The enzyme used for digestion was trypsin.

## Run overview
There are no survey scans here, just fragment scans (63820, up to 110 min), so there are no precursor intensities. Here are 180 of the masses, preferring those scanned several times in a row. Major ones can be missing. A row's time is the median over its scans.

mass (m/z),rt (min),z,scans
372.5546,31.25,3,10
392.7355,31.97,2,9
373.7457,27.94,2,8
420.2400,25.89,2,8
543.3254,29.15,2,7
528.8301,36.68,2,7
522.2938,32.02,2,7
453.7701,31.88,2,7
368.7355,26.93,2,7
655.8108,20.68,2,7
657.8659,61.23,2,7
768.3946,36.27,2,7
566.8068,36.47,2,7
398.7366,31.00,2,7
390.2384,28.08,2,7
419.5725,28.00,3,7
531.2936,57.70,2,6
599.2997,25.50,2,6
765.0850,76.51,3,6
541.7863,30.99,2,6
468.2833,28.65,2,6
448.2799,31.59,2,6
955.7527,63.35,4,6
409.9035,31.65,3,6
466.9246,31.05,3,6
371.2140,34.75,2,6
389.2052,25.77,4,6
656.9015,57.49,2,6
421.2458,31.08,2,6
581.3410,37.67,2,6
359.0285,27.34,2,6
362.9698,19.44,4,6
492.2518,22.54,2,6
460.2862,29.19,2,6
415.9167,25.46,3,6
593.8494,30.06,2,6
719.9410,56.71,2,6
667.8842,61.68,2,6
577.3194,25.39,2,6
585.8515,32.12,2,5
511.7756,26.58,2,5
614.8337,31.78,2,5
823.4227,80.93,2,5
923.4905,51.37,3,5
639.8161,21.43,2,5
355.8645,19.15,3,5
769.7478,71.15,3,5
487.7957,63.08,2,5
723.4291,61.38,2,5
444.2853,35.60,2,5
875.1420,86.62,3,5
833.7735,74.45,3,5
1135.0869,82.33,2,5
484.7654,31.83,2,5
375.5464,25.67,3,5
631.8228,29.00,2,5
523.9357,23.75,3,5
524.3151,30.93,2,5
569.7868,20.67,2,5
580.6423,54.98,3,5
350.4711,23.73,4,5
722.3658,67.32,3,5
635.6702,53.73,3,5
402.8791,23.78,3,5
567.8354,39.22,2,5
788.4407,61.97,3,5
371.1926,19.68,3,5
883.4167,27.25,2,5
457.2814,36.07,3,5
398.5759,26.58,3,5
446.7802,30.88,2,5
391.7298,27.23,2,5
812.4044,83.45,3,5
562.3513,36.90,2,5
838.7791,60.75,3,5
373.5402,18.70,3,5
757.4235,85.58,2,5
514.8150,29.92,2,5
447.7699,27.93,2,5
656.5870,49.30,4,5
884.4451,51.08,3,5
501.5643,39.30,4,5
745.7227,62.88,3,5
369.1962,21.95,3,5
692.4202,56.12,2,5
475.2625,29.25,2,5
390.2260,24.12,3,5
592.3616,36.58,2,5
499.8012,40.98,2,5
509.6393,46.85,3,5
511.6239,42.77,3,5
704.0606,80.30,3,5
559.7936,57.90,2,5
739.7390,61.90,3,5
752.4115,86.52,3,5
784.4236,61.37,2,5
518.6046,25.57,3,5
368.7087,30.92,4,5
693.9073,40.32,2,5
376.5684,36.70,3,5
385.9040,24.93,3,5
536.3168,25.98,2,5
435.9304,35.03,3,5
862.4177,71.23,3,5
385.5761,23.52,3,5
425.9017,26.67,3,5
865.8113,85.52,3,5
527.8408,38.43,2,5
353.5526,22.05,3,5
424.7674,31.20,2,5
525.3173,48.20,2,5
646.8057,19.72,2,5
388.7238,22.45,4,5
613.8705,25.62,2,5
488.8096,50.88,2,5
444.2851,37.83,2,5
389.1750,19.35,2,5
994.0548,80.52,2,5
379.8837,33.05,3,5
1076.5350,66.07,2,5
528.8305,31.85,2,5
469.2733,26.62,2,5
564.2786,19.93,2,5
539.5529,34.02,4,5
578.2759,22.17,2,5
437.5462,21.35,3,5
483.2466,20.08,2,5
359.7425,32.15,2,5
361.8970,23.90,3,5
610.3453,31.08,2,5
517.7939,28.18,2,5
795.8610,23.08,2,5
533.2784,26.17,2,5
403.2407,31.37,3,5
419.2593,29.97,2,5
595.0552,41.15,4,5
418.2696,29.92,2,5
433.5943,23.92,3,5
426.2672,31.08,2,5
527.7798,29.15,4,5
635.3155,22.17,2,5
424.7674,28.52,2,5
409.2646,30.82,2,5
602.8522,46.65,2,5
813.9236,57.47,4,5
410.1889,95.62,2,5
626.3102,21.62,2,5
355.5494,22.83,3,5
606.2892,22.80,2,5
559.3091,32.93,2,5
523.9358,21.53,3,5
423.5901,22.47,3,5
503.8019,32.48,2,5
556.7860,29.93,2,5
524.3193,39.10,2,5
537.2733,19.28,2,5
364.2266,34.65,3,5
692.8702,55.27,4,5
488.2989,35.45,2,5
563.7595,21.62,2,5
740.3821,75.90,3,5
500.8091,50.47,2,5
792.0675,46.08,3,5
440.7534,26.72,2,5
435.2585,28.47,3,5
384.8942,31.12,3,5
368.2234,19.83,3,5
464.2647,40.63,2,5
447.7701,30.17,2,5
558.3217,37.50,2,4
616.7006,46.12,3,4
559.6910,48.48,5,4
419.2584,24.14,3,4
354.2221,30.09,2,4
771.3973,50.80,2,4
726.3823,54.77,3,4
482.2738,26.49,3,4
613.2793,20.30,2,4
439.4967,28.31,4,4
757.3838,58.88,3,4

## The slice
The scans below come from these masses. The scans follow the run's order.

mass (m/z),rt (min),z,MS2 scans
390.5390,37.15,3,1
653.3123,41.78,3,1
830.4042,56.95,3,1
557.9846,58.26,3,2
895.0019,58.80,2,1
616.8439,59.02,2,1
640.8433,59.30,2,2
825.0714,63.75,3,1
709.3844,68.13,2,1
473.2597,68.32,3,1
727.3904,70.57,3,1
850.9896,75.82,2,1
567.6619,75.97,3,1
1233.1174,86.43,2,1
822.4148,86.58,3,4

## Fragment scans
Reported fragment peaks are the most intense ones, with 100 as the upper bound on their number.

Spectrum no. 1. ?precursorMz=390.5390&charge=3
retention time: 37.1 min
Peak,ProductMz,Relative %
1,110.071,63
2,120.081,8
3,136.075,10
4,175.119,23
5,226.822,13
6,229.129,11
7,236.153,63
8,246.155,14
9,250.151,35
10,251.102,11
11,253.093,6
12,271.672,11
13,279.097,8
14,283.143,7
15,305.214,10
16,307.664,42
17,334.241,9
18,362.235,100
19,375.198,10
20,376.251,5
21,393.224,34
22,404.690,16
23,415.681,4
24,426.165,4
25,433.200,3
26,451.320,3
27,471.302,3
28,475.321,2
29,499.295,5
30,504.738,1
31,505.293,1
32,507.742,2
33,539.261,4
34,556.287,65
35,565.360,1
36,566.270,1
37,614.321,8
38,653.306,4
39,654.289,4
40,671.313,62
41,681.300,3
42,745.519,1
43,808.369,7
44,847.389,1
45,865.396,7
Identified fragments: y1 +R (175.119), y2 +A (246.155), y3 +F (393.224), y4 +Y (556.287), y5 +D (671.313), y6 +H (808.369), y6 2+ (404.690), b1 +[+304.2071]-G (362.235), b2 +H (499.295), b2 2+ (250.151), b3 +D (614.321), b3 2+ (307.664), y2-NH3 (229.129), y4-NH3 (539.261), y5-H2O (653.306), y5-NH3 (654.289), a1 (334.241), a2 (471.302), int. DY-CO (251.102), int. HD (253.093), int. DY (279.097), int. DYF (426.165), immonium H (110.071), immonium F (120.081), immonium Y (136.075), intact tag (305.214)
Candidate: [+304.2071]-GHDYFAR
Confidence: 99%

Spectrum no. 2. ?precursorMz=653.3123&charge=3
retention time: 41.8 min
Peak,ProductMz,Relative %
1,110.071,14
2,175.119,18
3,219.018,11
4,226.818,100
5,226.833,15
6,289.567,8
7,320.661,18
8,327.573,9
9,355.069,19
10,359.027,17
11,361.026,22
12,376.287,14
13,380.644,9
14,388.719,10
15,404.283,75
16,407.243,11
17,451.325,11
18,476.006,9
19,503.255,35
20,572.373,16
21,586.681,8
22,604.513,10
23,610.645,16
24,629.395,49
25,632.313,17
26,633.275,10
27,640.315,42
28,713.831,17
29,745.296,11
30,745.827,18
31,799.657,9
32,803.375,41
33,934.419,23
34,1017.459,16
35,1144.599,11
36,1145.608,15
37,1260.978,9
Identified fragments: y1 +R (175.119), y4 +AQE (503.255), y5 +H (640.315), y5 2+ (320.661), y6 +Y (803.375), y7 +M (934.419), b1 +[+304.2071]-V (404.283), b3 +PA (572.373), b4 +G (629.395), y8-CH4SO (1017.459), a1 (376.287), immonium H (110.071)
Candidate: [+304.2071]-VPAGM[+15.9949]TM[+15.9949]MYHAQER
Confidence: 95%

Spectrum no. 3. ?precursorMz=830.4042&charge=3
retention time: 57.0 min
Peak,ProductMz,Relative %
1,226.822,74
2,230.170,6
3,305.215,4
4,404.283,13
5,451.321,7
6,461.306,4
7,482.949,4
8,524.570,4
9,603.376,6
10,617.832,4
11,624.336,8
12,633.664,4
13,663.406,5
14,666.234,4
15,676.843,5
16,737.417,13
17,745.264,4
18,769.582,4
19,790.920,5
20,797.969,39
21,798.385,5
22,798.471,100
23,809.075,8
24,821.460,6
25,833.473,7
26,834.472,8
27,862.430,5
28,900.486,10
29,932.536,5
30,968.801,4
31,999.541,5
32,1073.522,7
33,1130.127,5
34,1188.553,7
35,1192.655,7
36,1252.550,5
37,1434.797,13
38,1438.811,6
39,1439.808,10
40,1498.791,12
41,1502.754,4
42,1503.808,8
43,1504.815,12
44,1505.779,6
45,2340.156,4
Identified fragments: y8 (862.430), y11 +DQM[+15.9949] (1252.550), b3 +[+304.2071]-STM (624.336), b4 +I (737.417), b5 +Y (900.486), b6 +V (999.541), b9 2+ +THD (676.843), y10-CH4SO (1073.522), y11-CH4SO (1188.553), parent-CH4SO 3+ (809.075), intact tag (305.215)
Candidate: [+304.2071]-STMIYVTHDQM[+15.9949]EATTLGDR
Confidence: 90%

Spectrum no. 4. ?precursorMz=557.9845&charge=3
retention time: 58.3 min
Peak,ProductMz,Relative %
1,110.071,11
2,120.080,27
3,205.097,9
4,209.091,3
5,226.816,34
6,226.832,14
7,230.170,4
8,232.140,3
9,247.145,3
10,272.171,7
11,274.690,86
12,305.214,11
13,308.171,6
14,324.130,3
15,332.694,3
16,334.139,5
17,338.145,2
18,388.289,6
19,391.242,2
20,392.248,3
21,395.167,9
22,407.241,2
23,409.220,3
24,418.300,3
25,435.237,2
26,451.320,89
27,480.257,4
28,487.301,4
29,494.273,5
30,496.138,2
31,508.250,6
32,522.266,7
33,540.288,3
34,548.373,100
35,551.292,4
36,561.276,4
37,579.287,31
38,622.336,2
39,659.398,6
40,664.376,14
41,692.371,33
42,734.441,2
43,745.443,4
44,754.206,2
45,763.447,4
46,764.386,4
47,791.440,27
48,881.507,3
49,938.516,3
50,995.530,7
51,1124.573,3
Identified fragments: y1 +K[+304.2071] (451.320), y2 +P (548.373), y2 2+ (274.690), y4 +GE (734.441), y5 +F (881.507), b5 (522.266), b6 +G (579.287), b7 +I (692.371), b8 +V (791.440), b9 +F (938.516), b10 +G (995.530), b11 +E (1124.573), y3-H2O (659.398), b6-H2O (561.276), a5 (494.273), a6 (551.292), a7 (664.376), a8 (763.447), int. FG (205.097), int. VF (247.145), int. HGI (308.171), int. EHG (324.130), int. FGE (334.139), int. AEH (338.145), int. AEHG (395.167), int. HGIV (407.241), immonium H (110.071), immonium F (120.080), intact tag (305.214)
Candidate: ALAEHGIVFGEPK[+304.2071]
Confidence: 99%

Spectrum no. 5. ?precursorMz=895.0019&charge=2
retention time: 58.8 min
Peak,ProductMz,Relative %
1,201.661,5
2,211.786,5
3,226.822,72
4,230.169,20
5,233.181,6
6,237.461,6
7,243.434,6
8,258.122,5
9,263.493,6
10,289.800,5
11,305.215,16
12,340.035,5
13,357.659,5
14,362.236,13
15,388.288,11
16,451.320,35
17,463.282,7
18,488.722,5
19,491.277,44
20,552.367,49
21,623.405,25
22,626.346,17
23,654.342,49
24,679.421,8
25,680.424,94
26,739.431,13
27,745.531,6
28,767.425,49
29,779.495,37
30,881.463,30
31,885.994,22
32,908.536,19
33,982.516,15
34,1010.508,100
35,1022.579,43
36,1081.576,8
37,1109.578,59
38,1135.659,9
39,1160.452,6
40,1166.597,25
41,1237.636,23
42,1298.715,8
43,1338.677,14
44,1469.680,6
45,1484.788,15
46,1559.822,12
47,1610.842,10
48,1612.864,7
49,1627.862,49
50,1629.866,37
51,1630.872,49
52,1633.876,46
Identified fragments: y1 +K[+304.2071] (451.320), y2 +T (552.367), y3 +A (623.405), y4 +G (680.424), y5 +V (779.495), y6 +E (908.536), y7 +N (1022.579), y8 +L (1135.659), y9 +Y (1298.715), b1 +[+304.2071]-G (362.236), b2 +E (491.277), b3 +Y (654.342), b4 +L (767.425), b5 +N (881.463), b6 +E (1010.508), b7 +V (1109.578), b8 +G (1166.597), b9 +A (1237.636), b10 +T (1338.677), a2 (463.282), a3 (626.346), a4 (739.431), a6 (982.516), a7 (1081.576), parent-H2O 2+ (885.994), intact tag (305.215)
Candidate: [+304.2071]-GEYLNEVGATK[+304.2071]
Confidence: 99%

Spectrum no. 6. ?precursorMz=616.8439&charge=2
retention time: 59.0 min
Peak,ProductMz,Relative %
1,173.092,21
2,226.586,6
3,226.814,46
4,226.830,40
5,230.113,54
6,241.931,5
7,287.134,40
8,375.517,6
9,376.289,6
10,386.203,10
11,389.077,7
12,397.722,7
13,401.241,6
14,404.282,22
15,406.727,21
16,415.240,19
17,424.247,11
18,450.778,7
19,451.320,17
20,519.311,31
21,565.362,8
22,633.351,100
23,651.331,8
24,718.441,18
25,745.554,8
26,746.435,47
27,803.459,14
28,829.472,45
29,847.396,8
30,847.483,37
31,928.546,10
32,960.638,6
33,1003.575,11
Identified fragments: y2 +T[-18.0106]A (173.092), y3 +G (230.113), y4 +G (287.134), y5 +V (386.203), b1 +[+304.2071]-V (404.282), b2 +D (519.311), b3 +N (633.351), b4 +L (746.435), b5 +T (847.483), b7 +VG (1003.575), b5-H2O (829.472), b6-H2O (928.546), a1 (376.289), a4 (718.441)
Candidate: [+304.2071]-VDNLTVGGT[-18.0106]A
Confidence: 85%
Also possible: something else, 15%

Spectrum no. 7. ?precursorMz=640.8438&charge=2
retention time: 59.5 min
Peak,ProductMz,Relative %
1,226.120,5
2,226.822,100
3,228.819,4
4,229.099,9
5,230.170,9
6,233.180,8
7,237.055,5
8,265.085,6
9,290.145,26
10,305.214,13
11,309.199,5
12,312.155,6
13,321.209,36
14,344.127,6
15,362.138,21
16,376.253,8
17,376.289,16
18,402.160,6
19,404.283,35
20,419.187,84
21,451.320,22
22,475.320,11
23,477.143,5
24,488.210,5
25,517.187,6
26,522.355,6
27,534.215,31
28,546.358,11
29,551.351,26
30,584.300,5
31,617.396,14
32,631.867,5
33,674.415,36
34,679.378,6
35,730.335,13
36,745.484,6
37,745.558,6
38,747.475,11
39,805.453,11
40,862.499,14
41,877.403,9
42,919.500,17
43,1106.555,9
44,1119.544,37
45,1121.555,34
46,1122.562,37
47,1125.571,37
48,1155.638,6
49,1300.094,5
Identified fragments: y2 +DR (290.145), y3 +E (419.187), y4 +N[+0.9840] (534.215), y6 +PV (730.335), y7 +F (877.403), b1 +[+304.2071]-V (404.283), b2 +F (551.351), b4 +PV (747.475), b5 +N[+0.9840] (862.499), y3-NH3 (402.160), y4-NH3 (517.187), a1 (376.289), int. PVN[+0.9840] (312.155), intact tag (305.214)
Candidate: [+304.2071]-VFPVN[+0.9840]EDR
Confidence: 99%

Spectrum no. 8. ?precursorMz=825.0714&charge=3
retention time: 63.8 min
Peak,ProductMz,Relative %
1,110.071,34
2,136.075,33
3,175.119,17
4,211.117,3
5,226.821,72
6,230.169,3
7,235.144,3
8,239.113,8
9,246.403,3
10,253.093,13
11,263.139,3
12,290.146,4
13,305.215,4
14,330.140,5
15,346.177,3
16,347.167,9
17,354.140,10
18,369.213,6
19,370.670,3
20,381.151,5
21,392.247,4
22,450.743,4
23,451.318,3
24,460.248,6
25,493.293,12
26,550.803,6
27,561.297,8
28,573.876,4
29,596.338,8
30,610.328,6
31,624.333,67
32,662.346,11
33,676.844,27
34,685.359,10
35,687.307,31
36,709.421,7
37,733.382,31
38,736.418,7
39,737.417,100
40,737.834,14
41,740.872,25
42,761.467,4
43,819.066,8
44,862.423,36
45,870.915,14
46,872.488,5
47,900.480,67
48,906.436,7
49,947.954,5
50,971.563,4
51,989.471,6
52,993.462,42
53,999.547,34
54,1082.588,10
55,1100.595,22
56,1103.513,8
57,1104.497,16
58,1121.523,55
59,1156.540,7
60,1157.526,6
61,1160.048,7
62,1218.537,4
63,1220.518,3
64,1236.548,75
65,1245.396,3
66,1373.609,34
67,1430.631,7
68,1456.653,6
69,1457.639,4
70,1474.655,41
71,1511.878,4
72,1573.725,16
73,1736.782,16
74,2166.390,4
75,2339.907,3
Relative to scan 3, this peptide measures about 16.00 Da lighter. Recurring here: scan 3's b3, b4, b5, b6, b9 2+ and y8. Moved by the same mass: that scan's y11 to 1236.548.
Identified fragments: y1 +R (175.119), y2 +D (290.146), y3 +G (347.167), y4 +L (460.248), y5 +T (561.297), y6 +T (662.346), y7 +A (733.382), y8 +E (862.423), y9 +M (993.462), y10 +Q (1121.523), y11 +D (1236.548), y12 +H (1373.609), y12 2+ (687.307), y13 +T (1474.655), y13 2+ (737.834), y14 +V (1573.725), y15 +Y (1736.782), b1 +[+304.2071]-S (392.247), b2 +T (493.293), b3 +M (624.333), b4 +I (737.417), b5 +Y (900.480), b6 +V (999.547), b7 +T (1100.595), b9 2+ +HD (676.844), b10 2+ +Q (740.872), b12 2+ +ME (870.915), b13 2+ +A (906.436), y3-NH3 (330.140), y10-H2O (1103.513), y10-NH3 (1104.497), y11-H2O (1218.537), y13-H2O (1456.653), y13-NH3 (1457.639), b7-H2O (1082.588), b8-H2O 2+ (610.328), b14-H2O 2+ (947.954), a3 (596.338), a4 (709.421), a5 (872.488), parent-H2O 3+ (819.066), int. TH-CO (211.117), int. YV-CO (235.144), int. TH (239.113), int. HD (253.093), int. YV (263.139), int. TMI (346.177), int. THD (354.140), int. HDQ (381.151), immonium H (110.071), immonium Y (136.075), intact tag (305.215)
Candidate: [+304.2071]-STMIYVTHDQMEATTLGDR
Confidence: 99%

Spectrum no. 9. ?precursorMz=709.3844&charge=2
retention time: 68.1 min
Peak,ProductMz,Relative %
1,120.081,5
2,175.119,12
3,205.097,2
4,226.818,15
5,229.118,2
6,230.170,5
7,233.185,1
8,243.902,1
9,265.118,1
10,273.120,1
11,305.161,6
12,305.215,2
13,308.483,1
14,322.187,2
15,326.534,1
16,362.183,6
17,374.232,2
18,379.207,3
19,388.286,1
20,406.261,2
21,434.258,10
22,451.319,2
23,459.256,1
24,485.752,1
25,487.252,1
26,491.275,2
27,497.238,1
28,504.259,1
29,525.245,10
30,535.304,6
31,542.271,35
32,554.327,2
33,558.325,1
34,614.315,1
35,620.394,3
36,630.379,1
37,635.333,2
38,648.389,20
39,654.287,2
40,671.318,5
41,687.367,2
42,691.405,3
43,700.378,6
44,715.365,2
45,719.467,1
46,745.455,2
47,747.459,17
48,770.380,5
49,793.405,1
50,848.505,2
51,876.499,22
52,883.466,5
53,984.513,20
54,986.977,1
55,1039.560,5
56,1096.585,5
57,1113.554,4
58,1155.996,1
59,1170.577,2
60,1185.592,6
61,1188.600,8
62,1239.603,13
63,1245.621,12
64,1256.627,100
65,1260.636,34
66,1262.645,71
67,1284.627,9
Identified fragments: y1 +R (175.119), y2 +F (322.187), y3 +G (379.207), y4 +Y (542.271), y5 +E (671.318), y6 +V (770.380), y7 +L (883.466), y8 +T (984.513), b1 +[+304.2071]-E (434.258), b2 +T (535.304), b3 +L (648.389), b4 +V (747.459), b5 +E (876.499), b6 +Y (1039.560), b7 +G (1096.585), y2-NH3 (305.161), y3-NH3 (362.183), y4-NH3 (525.245), y5-NH3 (654.287), b3-H2O (630.379), a1 (406.261), a3 (620.394), a5 (848.505), parent-H2O 2+ (700.378), immonium F (120.081), intact tag (305.215)
Candidate: [+304.2071]-ETLVEYGFR
Confidence: 99%

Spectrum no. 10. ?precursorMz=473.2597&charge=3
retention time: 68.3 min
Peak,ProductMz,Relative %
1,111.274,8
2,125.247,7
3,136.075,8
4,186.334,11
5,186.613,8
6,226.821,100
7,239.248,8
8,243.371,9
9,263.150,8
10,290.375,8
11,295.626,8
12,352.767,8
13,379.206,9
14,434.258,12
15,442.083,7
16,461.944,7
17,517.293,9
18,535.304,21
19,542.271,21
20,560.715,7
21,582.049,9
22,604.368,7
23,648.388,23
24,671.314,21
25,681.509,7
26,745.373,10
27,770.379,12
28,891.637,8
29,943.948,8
The same neutral mass as scan 9, in a different charge state and at about the same time. The peaks in common include that scan's b1, b2, b3, y3, y4, y5 and y6.
Identified fragments: y3 +GFR (379.206), y4 +Y (542.271), y5 +E (671.314), y6 +V (770.379), b1 +[+304.2071]-E (434.258), b2 +T (535.304), b3 +L (648.388), b2-H2O (517.293), immonium Y (136.075)
Candidate: [+304.2071]-ETLVEYGFR
Confidence: 99%

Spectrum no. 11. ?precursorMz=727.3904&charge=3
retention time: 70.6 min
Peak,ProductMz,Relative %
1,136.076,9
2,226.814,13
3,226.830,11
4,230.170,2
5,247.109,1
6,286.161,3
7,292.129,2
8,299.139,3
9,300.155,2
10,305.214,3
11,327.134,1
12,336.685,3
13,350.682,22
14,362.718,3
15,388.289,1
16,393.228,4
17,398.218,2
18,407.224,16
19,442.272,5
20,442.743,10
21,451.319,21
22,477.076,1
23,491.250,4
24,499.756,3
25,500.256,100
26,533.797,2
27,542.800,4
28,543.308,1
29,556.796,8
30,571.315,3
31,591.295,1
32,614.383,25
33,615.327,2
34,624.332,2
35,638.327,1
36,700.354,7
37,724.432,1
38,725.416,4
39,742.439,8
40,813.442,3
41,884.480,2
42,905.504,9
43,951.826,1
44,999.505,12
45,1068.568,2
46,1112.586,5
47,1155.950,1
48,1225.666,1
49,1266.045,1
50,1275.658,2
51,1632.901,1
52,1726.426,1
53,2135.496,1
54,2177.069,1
Identified fragments: y1 +K[+304.2071] (451.319), y2 +Y (614.383), y3 +Q (742.439), y4 +Y (905.504), y5 +Y (1068.568), b1 +[+304.2071]-H (442.272), b2 +E (571.315), b2 2+ (286.161), b3 +E (700.354), b3 2+ (350.682), b4 +L (813.442), b4 2+ (407.224), b5 +A (884.480), b5 2+ (442.743), b6 +D (999.505), b6 2+ (500.256), b7 +L (1112.586), b7 2+ (556.796), b8 +Y (1275.658), b8 2+ (638.327), y3-H2O (724.432), y3-NH3 (725.416), b4-H2O 2+ (398.218), b6-H2O 2+ (491.250), int. YQ (292.129), int. YY-CO (299.139), int. LAD (300.155), int. YY (327.134), immonium Y (136.076), intact tag (305.214)
Candidate: [+304.2071]-HEELADLYYQYK[+304.2071]
Confidence: 99%

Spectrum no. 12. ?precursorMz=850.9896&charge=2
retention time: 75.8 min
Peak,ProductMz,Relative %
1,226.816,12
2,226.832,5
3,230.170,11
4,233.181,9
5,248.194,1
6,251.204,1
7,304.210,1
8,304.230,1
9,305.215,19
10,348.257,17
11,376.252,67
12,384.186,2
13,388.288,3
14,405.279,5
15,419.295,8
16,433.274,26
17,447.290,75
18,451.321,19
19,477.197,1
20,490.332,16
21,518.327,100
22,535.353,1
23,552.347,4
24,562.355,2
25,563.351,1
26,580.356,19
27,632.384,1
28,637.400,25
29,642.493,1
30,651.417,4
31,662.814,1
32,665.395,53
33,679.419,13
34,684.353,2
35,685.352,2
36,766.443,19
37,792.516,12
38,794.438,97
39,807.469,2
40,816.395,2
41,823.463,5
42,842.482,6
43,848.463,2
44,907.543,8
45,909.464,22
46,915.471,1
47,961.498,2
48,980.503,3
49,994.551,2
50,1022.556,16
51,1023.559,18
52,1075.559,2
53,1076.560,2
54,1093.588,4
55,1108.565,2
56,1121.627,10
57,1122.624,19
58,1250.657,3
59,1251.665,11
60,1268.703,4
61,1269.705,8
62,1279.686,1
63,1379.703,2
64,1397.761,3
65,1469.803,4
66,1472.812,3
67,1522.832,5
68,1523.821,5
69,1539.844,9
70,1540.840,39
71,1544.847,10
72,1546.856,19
Identified fragments: y1 +K[+304.2071] (451.321), y2 +E (580.356), y4 +LV (792.516), y5 +D (907.543), y8 +FVD (1268.703), b1 +[+304.2071]-Q (433.274), b3 +FV (679.419), b4 +D (794.438), b5 +D (909.464), b6 +L (1022.556), b7 +V (1121.627), b8 +E (1250.657), y2-H2O (562.355), a1 (405.279), a2 (552.347), a3 (651.417), a4 (766.443), a6 (994.551), parent-NH3 2+ (842.482), int. FVDD (477.197), intact tag (305.215), b6 iso1 (1023.559)
Candidate: [+304.2071]-QFVDDLVEK[+304.2071]
Confidence: 99%

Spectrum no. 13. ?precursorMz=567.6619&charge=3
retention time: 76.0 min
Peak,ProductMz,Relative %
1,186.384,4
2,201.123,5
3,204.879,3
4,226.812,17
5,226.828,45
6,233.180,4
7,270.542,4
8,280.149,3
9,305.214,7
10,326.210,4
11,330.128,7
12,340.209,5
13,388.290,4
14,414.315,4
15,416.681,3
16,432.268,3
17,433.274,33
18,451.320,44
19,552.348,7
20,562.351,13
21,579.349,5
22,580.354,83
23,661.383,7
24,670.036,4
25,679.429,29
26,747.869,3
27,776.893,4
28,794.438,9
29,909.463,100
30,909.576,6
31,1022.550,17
The same neutral mass as scan 12, in a different charge state and at about the same time. The peaks in common include that scan's b1, b4, b5, b6 and y1.
Identified fragments: y1 +K[+304.2071] (451.320), y3 +VE (679.429), b1 +[+304.2071]-Q (433.274), b4 +FVD (794.438), b5 +D (909.463), b6 +L (1022.550), y2-H2O (562.351), a2 (552.348), int. VDD (330.128), intact tag (305.214)
Candidate: [+304.2071]-QFVDDLVEK[+304.2071]
Confidence: 99%

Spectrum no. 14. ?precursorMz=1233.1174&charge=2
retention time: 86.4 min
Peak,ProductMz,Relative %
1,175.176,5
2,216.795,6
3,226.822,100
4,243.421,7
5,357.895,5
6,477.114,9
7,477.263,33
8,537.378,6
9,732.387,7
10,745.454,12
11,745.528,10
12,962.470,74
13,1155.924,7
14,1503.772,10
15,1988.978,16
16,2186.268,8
Identified fragments: y8 (962.470), y18 (1988.978), b2 +[+304.2071]-GD (477.263), b5 +PSA (732.387), b12 (1503.772)
Candidate: [+304.2071]-GDPSAAMLEVLDPEQNATFR
Confidence: 60%
Also possible: something else, 40%

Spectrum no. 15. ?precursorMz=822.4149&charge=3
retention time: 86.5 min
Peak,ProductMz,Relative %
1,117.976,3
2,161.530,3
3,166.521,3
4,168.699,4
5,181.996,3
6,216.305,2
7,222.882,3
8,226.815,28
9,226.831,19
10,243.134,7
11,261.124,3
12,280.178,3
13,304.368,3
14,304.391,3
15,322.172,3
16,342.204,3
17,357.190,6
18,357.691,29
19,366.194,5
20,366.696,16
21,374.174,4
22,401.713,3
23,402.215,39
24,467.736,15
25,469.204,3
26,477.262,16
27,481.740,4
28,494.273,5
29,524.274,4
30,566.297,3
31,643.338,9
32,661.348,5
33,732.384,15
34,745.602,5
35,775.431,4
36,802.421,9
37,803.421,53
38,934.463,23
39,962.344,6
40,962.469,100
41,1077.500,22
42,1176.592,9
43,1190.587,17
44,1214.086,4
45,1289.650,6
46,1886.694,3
Identified fragments: y4 (494.273), y8 (962.469), y8 2+ (481.740), y9 +D (1077.500), y10 +L (1190.587), y11 +V (1289.650), b2 +[+304.2071]-GD (477.262), b4 +PS (661.348), b5 +A (732.384), b6 +A (803.421), b7 +M (934.463), b9 +LE (1176.592), b4-H2O (643.338), a6 (775.431), int. LE (243.134), int. LEV (342.204), int. MLE (374.174), int. PEQN (469.204)
Candidate: [+304.2071]-GDPSAAMLEVLDPEQNATFR
Confidence: 99%

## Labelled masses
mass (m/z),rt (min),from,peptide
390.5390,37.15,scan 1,[+304.2071]-GHDYFAR
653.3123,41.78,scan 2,[+304.2071]-VPAGM[+15.9949]TM[+15.9949]MYHAQER
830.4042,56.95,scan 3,[+304.2071]-STMIYVTHDQM[+15.9949]EATTLGDR
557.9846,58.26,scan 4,ALAEHGIVFGEPK[+304.2071]
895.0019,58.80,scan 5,[+304.2071]-GEYLNEVGATK[+304.2071]
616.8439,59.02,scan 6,[+304.2071]-VDNLTVGGT[-18.0106]A
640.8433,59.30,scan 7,[+304.2071]-VFPVN[+0.9840]EDR
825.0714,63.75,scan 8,[+304.2071]-STMIYVTHDQMEATTLGDR
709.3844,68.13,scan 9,[+304.2071]-ETLVEYGFR
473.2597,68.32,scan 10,[+304.2071]-ETLVEYGFR
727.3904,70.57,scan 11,[+304.2071]-HEELADLYYQYK[+304.2071]
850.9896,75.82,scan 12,[+304.2071]-QFVDDLVEK[+304.2071]
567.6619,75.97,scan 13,[+304.2071]-QFVDDLVEK[+304.2071]
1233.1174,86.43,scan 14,[+304.2071]-GDPSAAMLEVLDPEQNATFR (uncertain)
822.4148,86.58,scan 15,[+304.2071]-GDPSAAMLEVLDPEQNATFR